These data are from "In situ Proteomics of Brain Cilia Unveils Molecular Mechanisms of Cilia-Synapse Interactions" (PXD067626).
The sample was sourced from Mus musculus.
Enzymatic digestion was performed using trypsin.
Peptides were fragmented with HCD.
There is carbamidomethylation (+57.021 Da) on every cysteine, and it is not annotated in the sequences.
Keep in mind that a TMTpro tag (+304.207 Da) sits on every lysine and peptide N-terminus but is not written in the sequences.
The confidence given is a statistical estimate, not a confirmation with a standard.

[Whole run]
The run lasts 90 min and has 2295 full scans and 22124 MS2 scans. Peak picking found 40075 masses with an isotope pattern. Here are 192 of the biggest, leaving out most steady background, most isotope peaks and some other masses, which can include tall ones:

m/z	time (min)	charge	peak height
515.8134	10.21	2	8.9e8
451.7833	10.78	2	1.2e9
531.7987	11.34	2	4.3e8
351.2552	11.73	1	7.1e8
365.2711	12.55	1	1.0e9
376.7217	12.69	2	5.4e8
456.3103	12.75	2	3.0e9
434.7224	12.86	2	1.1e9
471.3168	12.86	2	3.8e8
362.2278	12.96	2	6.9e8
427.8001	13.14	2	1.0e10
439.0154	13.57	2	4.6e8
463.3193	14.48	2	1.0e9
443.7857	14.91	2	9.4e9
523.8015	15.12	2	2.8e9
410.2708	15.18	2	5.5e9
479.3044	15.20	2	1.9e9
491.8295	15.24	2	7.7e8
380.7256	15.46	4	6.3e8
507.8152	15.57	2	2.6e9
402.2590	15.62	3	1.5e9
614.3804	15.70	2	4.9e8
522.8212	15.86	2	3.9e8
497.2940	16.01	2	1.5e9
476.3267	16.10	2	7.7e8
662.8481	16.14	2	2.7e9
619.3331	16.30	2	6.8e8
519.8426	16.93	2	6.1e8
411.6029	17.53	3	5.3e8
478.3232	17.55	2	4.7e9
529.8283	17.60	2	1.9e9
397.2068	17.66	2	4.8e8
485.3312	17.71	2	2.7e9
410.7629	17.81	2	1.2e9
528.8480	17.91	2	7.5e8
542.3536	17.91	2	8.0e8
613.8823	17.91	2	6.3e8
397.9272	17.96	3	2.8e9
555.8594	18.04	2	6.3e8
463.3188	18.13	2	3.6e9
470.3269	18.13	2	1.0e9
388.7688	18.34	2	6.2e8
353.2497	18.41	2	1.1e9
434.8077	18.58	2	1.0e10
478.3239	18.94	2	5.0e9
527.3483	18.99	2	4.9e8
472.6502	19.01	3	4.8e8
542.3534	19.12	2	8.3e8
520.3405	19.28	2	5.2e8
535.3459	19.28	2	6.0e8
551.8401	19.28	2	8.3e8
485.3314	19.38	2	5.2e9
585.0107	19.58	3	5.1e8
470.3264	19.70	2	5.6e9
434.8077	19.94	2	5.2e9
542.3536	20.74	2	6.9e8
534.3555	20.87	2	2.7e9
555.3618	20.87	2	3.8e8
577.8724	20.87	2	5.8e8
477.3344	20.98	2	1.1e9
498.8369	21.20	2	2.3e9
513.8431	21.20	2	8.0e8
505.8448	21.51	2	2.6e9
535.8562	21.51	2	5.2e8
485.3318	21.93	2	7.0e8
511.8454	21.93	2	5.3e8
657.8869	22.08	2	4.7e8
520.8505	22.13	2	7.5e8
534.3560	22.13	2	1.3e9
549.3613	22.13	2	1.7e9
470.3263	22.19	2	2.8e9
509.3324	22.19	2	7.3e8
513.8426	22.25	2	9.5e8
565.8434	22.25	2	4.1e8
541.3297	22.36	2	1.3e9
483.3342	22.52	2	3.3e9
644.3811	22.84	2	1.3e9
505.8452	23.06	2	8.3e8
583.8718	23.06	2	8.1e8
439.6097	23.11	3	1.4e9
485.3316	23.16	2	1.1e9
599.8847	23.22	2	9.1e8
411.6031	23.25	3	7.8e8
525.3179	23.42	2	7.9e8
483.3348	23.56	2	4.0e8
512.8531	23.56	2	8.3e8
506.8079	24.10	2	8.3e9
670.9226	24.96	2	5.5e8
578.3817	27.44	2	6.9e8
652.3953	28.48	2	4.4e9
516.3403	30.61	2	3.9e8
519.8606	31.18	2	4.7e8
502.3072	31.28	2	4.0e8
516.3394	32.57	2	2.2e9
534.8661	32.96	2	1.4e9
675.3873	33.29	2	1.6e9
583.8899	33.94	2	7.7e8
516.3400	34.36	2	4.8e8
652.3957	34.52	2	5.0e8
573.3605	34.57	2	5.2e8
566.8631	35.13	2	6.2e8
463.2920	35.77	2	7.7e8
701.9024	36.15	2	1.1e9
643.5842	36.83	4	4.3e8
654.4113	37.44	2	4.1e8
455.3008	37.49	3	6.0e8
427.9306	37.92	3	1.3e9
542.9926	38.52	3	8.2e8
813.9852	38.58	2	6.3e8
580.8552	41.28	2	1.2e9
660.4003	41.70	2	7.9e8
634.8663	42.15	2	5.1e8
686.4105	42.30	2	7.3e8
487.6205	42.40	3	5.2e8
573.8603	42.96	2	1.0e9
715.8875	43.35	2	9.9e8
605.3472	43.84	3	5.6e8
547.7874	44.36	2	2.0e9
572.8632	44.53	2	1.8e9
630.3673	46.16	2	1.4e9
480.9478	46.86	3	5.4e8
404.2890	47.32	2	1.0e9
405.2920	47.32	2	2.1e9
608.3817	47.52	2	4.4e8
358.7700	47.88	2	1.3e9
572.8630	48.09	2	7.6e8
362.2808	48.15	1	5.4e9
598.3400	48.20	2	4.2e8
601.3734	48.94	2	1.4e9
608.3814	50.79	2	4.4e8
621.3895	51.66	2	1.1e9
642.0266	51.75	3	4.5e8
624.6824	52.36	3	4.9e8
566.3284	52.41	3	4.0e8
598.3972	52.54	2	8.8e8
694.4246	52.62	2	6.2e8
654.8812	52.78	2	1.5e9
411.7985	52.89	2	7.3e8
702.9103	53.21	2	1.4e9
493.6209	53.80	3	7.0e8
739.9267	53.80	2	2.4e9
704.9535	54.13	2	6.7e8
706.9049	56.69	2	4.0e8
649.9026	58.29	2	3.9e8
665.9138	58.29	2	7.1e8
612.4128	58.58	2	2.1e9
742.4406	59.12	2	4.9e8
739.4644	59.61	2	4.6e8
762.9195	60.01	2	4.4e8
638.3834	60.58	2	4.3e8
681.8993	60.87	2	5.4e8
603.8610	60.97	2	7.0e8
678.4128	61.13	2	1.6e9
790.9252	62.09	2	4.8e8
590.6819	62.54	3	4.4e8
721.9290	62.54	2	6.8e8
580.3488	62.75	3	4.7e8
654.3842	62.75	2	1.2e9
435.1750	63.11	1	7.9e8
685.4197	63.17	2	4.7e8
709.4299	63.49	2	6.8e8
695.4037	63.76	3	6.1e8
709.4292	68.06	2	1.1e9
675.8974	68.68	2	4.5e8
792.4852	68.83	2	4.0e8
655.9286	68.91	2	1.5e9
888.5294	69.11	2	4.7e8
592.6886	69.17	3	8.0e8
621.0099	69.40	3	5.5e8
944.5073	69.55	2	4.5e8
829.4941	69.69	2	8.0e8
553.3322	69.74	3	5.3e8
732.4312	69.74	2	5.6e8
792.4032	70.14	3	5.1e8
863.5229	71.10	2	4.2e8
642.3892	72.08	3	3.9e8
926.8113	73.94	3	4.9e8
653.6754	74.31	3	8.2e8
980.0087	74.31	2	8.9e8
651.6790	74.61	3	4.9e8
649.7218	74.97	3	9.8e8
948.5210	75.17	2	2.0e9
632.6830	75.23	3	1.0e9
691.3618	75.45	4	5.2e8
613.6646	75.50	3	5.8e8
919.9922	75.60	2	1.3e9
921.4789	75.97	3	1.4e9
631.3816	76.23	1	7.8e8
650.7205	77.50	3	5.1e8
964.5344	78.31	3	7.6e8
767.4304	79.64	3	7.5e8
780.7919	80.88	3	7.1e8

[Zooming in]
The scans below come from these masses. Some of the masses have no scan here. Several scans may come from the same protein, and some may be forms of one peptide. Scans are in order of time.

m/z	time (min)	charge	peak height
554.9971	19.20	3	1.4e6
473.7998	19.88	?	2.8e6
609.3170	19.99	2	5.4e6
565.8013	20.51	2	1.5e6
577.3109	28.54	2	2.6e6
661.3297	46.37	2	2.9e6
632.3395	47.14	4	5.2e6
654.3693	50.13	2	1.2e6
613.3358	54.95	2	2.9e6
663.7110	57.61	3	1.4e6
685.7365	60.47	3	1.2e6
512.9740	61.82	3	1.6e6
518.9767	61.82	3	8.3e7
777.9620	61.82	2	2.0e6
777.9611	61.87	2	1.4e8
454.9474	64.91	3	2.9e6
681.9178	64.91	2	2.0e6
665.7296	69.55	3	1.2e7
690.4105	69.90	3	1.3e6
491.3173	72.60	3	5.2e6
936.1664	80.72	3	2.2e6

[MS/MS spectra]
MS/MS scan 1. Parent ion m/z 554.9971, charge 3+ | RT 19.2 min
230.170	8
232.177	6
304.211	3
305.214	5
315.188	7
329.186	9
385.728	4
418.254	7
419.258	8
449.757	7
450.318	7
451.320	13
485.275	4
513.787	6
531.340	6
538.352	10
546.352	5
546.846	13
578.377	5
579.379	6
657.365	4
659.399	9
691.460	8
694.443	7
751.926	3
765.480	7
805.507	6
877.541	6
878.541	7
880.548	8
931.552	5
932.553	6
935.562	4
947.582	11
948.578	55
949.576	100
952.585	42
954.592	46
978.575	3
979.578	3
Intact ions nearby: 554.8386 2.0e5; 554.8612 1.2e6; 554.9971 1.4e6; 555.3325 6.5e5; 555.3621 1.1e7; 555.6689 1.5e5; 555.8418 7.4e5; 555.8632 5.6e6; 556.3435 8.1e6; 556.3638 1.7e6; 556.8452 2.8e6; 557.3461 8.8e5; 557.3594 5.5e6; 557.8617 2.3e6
ID: QSHLQAGVSK
How sure: 90%
Source protein: Cytoplasmic dynein 2 heavy chain 1 (Dync2h1, Q45VK7)
Interpreted peaks: y1 +K at 451.320, y2 +S at 538.352, y4 +GV at 694.443, y5 +A at 765.480, b3 +QSH at 657.365, b3(2+) at 329.186, b4(2+) +L at 385.728, b5(2+) +Q at 449.757, b6(2+) +A at 485.275, b7(2+) +G at 513.787, tag ion at 305.214

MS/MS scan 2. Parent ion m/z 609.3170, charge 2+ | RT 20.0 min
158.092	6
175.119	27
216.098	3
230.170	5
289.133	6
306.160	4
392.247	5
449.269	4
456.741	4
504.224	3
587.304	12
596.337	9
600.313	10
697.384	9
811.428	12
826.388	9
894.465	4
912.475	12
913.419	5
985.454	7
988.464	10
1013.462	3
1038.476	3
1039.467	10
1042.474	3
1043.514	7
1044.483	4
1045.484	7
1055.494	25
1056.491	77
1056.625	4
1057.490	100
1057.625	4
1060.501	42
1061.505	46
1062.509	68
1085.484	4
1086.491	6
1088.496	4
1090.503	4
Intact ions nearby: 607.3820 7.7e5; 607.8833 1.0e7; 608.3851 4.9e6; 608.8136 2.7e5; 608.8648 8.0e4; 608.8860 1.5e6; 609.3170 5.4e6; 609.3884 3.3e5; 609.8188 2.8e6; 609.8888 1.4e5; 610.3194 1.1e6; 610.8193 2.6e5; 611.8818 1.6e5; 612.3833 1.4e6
ID: SGFTNTMR
How sure: 99%
Source protein: Pyruvate kinase PKM (Pkm, P52480)
Interpreted peaks: y1 +R at 175.119, y2 +M at 306.160, y7 at 826.388, b1 +S at 392.247, b2 +G at 449.269, b3 +F at 596.337, b4 +T at 697.384, b5 +N at 811.428, b6 +T at 912.475, b7 +M at 1043.514, y1-NH3 at 158.092, y2-NH3 at 289.133, y4-NH3 at 504.224, b6-H2O at 894.465, precursor-H2O(2+) at 600.313

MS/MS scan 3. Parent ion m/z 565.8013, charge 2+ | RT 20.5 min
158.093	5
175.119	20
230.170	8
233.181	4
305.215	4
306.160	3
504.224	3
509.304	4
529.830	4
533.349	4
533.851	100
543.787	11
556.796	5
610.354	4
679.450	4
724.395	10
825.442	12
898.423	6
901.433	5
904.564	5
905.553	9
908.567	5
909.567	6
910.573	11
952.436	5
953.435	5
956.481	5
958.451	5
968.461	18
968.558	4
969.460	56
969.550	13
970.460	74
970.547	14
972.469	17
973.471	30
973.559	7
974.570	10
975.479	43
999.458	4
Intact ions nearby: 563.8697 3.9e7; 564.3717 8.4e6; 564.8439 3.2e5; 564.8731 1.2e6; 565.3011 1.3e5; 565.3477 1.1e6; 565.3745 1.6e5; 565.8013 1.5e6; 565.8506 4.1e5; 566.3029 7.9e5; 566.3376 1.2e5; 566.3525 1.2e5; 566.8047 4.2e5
Against scan 2, the neutral mass is about 87.03 Da lighter. The peaks in common include scan 2's y1 and y2. Shifted by that mass: that scan's b3 to 509.304 (b2 here), b4 to 610.354 (b3 here), b5 to 724.395 (b4 here), b6 to 825.442 (b5 here), b7 to 956.481 (b6 here).
ID: GFTNTMR
How sure: 70%
Source protein: Pyruvate kinase PKM (Pkm, P52480), if the peptide is right
Interpreted peaks: y1 +R at 175.119, y2 +M at 306.160, b2 +GF at 509.304, b3 +T at 610.354, b4 +N at 724.395, b5 +T at 825.442, b6 +M at 956.481, y1-NH3 at 158.093, y4-NH3 at 504.224, precursor-H2O(2+) at 556.796, tag ion at 305.215

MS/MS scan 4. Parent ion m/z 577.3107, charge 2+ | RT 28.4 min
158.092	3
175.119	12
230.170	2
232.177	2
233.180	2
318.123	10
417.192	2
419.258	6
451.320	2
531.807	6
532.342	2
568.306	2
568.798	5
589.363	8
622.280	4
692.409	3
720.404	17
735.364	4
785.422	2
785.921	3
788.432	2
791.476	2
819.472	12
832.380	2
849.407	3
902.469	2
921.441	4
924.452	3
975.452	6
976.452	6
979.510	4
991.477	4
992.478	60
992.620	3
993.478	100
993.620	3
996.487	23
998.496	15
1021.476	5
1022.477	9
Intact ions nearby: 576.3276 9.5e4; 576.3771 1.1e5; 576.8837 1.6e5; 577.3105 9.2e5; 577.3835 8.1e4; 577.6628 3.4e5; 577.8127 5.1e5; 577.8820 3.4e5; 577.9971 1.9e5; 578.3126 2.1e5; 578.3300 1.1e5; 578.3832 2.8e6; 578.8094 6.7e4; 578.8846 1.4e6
ID: NLGMVCR
How sure: 99%
Source protein: WASH complex subunit 5 (Washc5, Q8C2E7)
Interpreted peaks: y1 +R at 175.119, y5 at 622.280, y6 +L at 735.364, b1 +N at 419.258, b2 +L at 532.342, b3 +G at 589.363, b4 +M at 720.404, b5 +V at 819.472, b6 +C at 979.510, y1-NH3 at 158.092, y2-NH3 at 318.123, y3-NH3 at 417.192, a4 at 692.409, a5 at 791.476, precursor-H2O(2+) at 568.306, precursor-NH3(2+) at 568.798

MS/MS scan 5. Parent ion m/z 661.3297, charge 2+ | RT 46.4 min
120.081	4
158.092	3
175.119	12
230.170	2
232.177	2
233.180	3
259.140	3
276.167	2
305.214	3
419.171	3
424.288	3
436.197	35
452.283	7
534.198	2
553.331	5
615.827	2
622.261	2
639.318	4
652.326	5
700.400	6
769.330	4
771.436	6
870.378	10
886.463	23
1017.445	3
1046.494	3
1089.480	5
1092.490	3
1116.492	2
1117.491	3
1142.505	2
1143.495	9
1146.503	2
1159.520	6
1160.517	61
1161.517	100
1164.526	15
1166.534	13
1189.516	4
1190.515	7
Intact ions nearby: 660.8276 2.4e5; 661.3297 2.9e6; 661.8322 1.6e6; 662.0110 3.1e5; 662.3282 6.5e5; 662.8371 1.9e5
ID: FTFADCTR
How sure: 99%
Source protein: Cytoplasmic dynein 2 heavy chain 1 (Dync2h1, Q45VK7)
Interpreted peaks: y1 +R at 175.119, y2 +T at 276.167, y3 +C at 436.197, y5 +AD at 622.261, y6 +F at 769.330, y7 +T at 870.378, b1 +F at 452.283, b2 +T at 553.331, b3 +F at 700.400, b4 +A at 771.436, b5 +D at 886.463, b6 +C at 1046.494, y1-NH3 at 158.092, y2-NH3 at 259.140, y3-NH3 at 419.171, y4-NH3 at 534.198, a1 at 424.288, precursor-H2O(2+) at 652.326, immonium F at 120.081, tag ion at 305.214

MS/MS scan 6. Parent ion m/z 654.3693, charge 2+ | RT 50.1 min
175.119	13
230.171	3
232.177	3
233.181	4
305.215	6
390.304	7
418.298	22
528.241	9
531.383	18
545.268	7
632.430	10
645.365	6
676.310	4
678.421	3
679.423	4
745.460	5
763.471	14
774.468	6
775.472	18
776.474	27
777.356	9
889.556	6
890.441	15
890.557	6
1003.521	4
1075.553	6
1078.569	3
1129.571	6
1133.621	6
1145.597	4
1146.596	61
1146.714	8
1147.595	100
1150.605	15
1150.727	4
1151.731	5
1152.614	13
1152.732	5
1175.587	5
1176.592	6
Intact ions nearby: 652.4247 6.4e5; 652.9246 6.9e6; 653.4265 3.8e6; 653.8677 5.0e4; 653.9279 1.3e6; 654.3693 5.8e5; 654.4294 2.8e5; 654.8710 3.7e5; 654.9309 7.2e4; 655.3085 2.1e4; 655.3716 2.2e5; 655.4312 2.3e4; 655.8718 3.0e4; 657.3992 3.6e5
ID: LLTMPSGER
How sure: 99%
Source protein: Cytoplasmic dynein 2 heavy chain 1 (Dync2h1, Q45VK7)
Interpreted peaks: y1 +R at 175.119, y5 at 545.268, y6 +M at 676.310, y7 +T at 777.356, y8 +L at 890.441, b1 +L at 418.298, b2 +L at 531.383, b3 +T at 632.430, b4 +M at 763.471, b8 at 1133.621, y5-NH3 at 528.241, b4-H2O at 745.460, a1 at 390.304, precursor-H2O(2+) at 645.365, tag ion at 305.215

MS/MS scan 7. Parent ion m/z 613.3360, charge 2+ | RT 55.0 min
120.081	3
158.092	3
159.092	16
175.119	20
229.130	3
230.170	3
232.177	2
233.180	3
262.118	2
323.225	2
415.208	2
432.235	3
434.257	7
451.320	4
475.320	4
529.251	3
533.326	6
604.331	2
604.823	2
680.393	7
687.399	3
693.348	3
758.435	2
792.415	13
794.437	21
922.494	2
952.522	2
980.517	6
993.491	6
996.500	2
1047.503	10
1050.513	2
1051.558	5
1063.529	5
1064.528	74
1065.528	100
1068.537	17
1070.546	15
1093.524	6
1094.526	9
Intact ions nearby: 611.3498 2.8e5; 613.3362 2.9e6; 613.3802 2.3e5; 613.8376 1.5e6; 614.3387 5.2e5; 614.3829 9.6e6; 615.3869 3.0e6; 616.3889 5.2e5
ID: EVFNWAR
How sure: 99%
Source protein: Cytoplasmic dynein 2 heavy chain 1 (Dync2h1, Q45VK7)
Interpreted peaks: y1 +R at 175.119, y3 +WA at 432.235, y5 +FN at 693.348, y6 +V at 792.415, b1 +E at 434.257, b2 +V at 533.326, b3 +F at 680.393, b4 +N at 794.437, b5 +W at 980.517, b6 +A at 1051.558, y1-NH3 at 158.092, y2-NH3 at 229.130, y3-NH3 at 415.208, y4-NH3 at 529.251, a5 at 952.522, precursor-H2O(2+) at 604.331, precursor-NH3(2+) at 604.823, immonium F at 120.081, immonium W at 159.092

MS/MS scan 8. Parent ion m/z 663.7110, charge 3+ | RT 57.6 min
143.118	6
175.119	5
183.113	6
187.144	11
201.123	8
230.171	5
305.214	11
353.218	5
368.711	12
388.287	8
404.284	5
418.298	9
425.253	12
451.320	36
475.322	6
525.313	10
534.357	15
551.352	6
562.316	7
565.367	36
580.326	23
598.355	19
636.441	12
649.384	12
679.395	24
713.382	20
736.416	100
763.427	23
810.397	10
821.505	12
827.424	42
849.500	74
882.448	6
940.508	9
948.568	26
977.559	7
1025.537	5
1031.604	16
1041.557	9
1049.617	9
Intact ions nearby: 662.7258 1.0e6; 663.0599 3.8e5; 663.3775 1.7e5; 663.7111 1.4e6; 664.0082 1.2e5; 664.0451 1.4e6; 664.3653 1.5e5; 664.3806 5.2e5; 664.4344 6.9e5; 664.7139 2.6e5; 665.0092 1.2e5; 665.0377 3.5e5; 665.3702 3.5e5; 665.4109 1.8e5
ID: SSTVGLVTLNDM(ox)K
How sure: 99%
Source protein: Protein FAM50A (Fam50a, Q9WV03) (or a close relative)
Interpreted peaks: y1 +K at 451.320, y2 +M(ox) at 598.355, y3 +D at 713.382, y4 +N at 827.424, y5 +L at 940.508, y6 +T at 1041.557, b3 +SST at 580.326, b4 +V at 679.395, b5 +G at 736.416, b6 +L at 849.500, b7 +V at 948.568, b8 +T at 1049.617, y2-CH4SO at 534.357, y3-CH4SO at 649.384, y4-CH4SO at 763.427, y4-NH3 at 810.397, y6-CH4SO at 977.559, b3-H2O at 562.316, b8-H2O at 1031.604, a6 at 821.505, TV-H2O internal at 183.113, TV internal at 201.123, tag ion at 305.214

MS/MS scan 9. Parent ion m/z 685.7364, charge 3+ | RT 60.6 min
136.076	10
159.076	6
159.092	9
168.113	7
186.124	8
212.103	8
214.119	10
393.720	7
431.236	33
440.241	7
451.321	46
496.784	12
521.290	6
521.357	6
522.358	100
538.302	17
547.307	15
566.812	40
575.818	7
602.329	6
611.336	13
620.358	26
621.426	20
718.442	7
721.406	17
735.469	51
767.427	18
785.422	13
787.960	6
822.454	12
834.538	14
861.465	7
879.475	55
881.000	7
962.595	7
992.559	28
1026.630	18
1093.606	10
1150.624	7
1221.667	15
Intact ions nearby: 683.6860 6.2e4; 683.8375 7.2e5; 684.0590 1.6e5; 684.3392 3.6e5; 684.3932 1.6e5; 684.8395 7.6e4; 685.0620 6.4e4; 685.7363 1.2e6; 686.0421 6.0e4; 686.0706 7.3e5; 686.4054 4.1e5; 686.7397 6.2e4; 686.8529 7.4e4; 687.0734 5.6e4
ID: DTVTTGLTGAVNVAK
How sure: 99%
Source protein: Perilipin-4 (Plin4, O88492)
Interpreted peaks: y1 +K at 451.321, y2 +A at 522.358, y3 +V at 621.426, y4 +N at 735.469, y5 +V at 834.538, y7 +GA at 962.595, b2 +DT at 521.290, b3 +V at 620.358, b4 +T at 721.406, b5 +T at 822.454, b6 +G at 879.475, b7 +L at 992.559, b8 +T at 1093.606, b9 +G at 1150.624, b10 +A at 1221.667, y4-NH3 at 718.442, b6-H2O at 861.465, TG internal at 159.076, VN-CO internal at 186.124, VN internal at 214.119

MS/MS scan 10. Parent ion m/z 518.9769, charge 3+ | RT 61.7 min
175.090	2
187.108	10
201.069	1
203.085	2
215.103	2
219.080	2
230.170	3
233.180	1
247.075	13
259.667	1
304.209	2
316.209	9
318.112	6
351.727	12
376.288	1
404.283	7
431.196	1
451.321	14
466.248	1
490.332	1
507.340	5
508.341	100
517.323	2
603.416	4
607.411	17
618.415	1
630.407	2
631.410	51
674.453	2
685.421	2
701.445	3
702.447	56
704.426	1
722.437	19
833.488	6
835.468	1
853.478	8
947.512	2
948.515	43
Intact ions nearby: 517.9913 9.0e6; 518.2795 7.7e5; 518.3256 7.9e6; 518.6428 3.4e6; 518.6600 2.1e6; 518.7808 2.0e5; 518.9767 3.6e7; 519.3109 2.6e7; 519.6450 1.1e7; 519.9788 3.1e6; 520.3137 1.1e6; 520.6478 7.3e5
ID: VNLAMDVGK
How sure: 99%
Source protein: Pyruvate kinase PKM (Pkm, P52480)
Interpreted peaks: y1 +K at 451.321, y2 +G at 508.341, y3 +V at 607.411, y3(2+) at 304.209, y4 +D at 722.437, y5 +M at 853.478, b1 +V at 404.283, b3 +NL at 631.410, b4 +A at 702.447, b5 +M at 833.488, b6 +D at 948.515, y4-H2O at 704.426, y5-H2O at 835.468, b4-NH3 at 685.421, a1 at 376.288, a2 at 490.332, a3 at 603.416, a4 at 674.453, AM-CO internal at 175.090, DV-CO internal at 187.108, AM internal at 203.085, DV internal at 215.103, MD-CO internal at 219.080, MD internal at 247.075, AMD internal at 318.112, LAMD internal at 431.196

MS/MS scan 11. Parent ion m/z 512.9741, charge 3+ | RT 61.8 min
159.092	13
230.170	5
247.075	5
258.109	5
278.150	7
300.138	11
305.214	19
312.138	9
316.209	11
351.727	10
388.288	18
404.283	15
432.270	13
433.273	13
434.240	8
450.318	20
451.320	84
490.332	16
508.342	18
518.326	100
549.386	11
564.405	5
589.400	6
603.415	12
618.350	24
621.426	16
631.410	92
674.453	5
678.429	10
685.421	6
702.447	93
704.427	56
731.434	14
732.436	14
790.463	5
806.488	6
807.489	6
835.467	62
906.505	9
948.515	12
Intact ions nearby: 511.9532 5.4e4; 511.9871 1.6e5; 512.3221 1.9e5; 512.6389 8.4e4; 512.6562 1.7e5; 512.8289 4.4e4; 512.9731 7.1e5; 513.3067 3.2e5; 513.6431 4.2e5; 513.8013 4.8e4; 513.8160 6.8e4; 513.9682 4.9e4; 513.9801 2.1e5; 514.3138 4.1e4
ID: unknown

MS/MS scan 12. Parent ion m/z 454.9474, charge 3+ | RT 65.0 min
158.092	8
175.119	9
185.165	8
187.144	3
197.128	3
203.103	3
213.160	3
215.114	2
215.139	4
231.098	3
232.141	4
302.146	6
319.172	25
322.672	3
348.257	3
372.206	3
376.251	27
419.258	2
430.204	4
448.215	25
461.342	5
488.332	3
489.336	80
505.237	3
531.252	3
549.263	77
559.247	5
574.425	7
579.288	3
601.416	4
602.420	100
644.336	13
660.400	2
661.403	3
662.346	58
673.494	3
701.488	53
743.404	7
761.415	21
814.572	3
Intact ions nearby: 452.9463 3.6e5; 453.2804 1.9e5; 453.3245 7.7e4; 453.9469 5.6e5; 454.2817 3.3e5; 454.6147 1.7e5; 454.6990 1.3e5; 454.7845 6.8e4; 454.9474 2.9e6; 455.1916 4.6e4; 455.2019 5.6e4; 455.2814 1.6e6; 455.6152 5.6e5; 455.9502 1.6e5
ID: ALIVLTESGR
How sure: 99%
Source protein: a variant or close relative of Pyruvate kinase PKM (Pkm, P52480)
Interpreted peaks: y1 +R at 175.119, y2 +G at 232.141, y3 +S at 319.172, y4 +E at 448.215, y5 +T at 549.263, y6 +L at 662.346, y7 +V at 761.415, b1 +A at 376.251, b2 +L at 489.336, b3 +I at 602.420, b4 +V at 701.488, b5 +L at 814.572, y1-NH3 at 158.092, y2-NH3 at 215.114, y3-NH3 at 302.146, y4-H2O at 430.204, y5-H2O at 531.252, y6-H2O at 644.336, y6-H2O(2+) at 322.672, y7-H2O at 743.404, y7-H2O(2+) at 372.206, a1 at 348.257, a2 at 461.342, a3 at 574.425, a4 at 673.494, IV-CO internal at 185.165, LT-CO internal at 187.144, LT-H2O internal at 197.128, TE-CO internal at 203.103, IV internal at 213.160, LT internal at 215.139, TE internal at 231.098

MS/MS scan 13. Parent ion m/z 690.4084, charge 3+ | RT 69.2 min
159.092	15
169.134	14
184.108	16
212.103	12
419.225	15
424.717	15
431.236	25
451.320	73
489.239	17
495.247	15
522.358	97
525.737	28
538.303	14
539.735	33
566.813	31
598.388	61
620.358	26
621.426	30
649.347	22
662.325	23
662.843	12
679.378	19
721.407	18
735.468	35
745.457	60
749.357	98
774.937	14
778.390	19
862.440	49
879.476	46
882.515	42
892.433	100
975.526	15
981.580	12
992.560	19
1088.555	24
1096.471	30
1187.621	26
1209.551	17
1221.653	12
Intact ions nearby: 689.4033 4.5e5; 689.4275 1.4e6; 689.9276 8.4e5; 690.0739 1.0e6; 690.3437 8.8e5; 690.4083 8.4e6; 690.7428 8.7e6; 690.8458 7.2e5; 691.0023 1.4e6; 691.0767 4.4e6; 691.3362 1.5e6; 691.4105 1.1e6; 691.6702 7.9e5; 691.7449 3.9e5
ID: DTVTTGLTGALNVAK
How sure: 50%
Alternative assignments: DTVTTGLTGAINVAK [50%]
The sequence fits with Ile and with Leu.
Source protein: Perilipin-4 (Plin4, O88492)
Interpreted peaks (first sequence): y1 +K at 451.320, y2 +A at 522.358, y3 +V at 621.426, y4 +N at 735.468, b3 +DTV at 620.358, b4 +T at 721.407, b6 +TG at 879.476, b7 +L at 992.560

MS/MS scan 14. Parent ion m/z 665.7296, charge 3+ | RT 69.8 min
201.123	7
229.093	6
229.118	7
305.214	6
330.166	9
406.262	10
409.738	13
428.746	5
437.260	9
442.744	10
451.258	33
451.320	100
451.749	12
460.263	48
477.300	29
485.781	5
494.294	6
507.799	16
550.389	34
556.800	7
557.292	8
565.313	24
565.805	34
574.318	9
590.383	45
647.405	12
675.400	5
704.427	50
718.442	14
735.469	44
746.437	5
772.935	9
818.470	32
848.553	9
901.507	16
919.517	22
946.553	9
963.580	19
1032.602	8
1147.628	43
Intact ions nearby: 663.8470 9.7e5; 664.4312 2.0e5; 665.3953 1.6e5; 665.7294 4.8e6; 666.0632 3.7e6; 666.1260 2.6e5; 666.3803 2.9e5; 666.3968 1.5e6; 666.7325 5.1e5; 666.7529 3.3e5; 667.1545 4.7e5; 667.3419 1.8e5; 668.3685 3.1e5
ID: TALNNTLDLANVK
How sure: 99%
Source protein: WASH complex subunit 5 (Washc5, Q8C2E7)
Interpreted peaks: y1 +K at 451.320, y2 +V at 550.389, y4 +AN at 735.469, y5 +L at 848.553, y6 +D at 963.580, b1 +T at 406.262, b2 +A at 477.300, b3 +L at 590.383, b4 +N at 704.427, b5 +N at 818.470, b6 +T at 919.517, b7 +L at 1032.602, b8 +D at 1147.628, y3-NH3 at 647.405, y4-NH3 at 718.442, y6-NH3 at 946.553, b6-H2O at 901.507, LD-CO internal at 201.123, NN internal at 229.093, LD internal at 229.118, TLD internal at 330.166, tag ion at 305.214

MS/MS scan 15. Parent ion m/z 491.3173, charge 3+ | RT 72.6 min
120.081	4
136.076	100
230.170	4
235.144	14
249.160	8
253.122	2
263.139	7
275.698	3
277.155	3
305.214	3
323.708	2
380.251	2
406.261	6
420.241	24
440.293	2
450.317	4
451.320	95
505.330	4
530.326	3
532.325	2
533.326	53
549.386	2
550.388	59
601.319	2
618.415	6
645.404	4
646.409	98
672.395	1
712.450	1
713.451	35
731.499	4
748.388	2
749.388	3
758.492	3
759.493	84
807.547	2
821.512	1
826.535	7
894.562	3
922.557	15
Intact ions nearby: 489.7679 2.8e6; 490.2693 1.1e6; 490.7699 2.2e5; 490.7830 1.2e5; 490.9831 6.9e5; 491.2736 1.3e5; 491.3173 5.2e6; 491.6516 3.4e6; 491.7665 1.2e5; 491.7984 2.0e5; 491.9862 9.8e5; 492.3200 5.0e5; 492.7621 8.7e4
ID: DIILYVK
How sure: 99%
Source protein: eIF5-mimic protein 2 (Bzw1, Q9CQC6)
Interpreted peaks: y1 +K at 451.320, y2 +V at 550.388, y2(2+) at 275.698, y3 +Y at 713.451, y4 +L at 826.535, b1 +D at 420.241, b2 +I at 533.326, b3 +I at 646.409, b4 +L at 759.493, b5 +Y at 922.557, a2 at 505.330, a3 at 618.415, a4 at 731.499, a5 at 894.562, YV-CO internal at 235.144, LY-CO internal at 249.160, YV internal at 263.139, LY internal at 277.155, immonium Y at 136.076, tag ion at 305.214

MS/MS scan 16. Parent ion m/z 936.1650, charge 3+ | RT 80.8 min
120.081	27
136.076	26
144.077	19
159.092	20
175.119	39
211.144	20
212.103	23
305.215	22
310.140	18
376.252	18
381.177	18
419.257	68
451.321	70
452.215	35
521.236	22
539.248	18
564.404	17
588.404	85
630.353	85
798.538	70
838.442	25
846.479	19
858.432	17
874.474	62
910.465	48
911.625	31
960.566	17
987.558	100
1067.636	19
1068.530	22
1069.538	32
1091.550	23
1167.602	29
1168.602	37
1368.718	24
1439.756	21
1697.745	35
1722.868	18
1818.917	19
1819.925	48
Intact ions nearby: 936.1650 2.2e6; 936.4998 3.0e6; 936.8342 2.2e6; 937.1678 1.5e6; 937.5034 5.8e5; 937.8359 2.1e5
ID: NPNPFIPPDAASIVTEVNFTTTR with an M+1 precursor
How sure: 90%
Source protein: Cytoplasmic dynein 2 heavy chain 1 (Dync2h1, Q45VK7)
Interpreted peaks: y1 +R at 175.119, y7 at 838.442, y9 +TE at 1068.530, y10 +V at 1167.602, y17 at 1818.917, b1 +N at 419.257, b3 +PN at 630.353, b5 +PF at 874.474, b6 +I at 987.558, a5 at 846.479, PPD internal at 310.140, PPDA internal at 381.177, PPDAA internal at 452.215, PPDAAS internal at 539.248, immonium F at 120.081, tag ion at 305.215, y9 M+1 at 1069.538, y10 M+1 at 1168.602, y17 M+1 at 1819.925

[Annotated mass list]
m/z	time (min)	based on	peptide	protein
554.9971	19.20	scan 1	QSHLQAGVSK	Dync2h1
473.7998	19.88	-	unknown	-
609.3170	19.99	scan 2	SGFTNTMR	Pkm
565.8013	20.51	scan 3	GFTNTMR (uncertain)	Pkm, if the peptide is right
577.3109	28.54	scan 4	NLGMVCR	Washc5
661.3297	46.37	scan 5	FTFADCTR	Dync2h1
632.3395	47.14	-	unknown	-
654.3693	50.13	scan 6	LLTMPSGER	Dync2h1
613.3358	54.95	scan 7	EVFNWAR	Dync2h1
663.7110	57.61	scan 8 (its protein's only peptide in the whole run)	SSTVGLVTLNDM(ox)K	Fam50a (or a close relative) (rests on one peptide)
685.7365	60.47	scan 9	DTVTTGLTGAVNVAK	Plin4
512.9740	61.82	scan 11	unknown	-
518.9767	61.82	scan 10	VNLAMDVGK	Pkm
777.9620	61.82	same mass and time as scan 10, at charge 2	VNLAMDVGK	Pkm
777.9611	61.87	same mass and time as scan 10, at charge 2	VNLAMDVGK	Pkm
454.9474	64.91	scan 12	ALIVLTESGR	a variant or close relative of Pkm
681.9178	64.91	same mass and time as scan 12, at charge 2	ALIVLTESGR	a variant or close relative of Pkm
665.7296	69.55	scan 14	TALNNTLDLANVK	Washc5
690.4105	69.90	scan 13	DTVTTGLTGALNVAK (I or L uncertain)	Plin4
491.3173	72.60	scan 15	DIILYVK	Bzw1
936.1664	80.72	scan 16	NPNPFIPPDAASIVTEVNFTTTR with an M+1 precursor	Dync2h1

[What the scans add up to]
- Scans 1, 5, 6, 7 and 16: 5 peptides of Cytoplasmic dynein 2 heavy chain 1 (Dync2h1, Q45VK7). These scans cover residues 1910-1917, 2075-2083, 2211-2217, 2893-2902 and 3373-3395 of its 4306 residues.
- Scans 2, 10 and 12: 3 peptides of Pyruvate kinase PKM (Pkm, P52480) or of its close relatives. Scan 3 may belong here too.
- Scans 4 and 14: 2 peptides of WASH complex subunit 5 (Washc5, Q8C2E7). These scans cover residues 312-324 and 1059-1065 of its 1159 residues.
- Scans 9 and 13: 2 peptides of Perilipin-4 (Plin4, O88492). These scans cover residues 231-245 and 660-674 of its 1403 residues.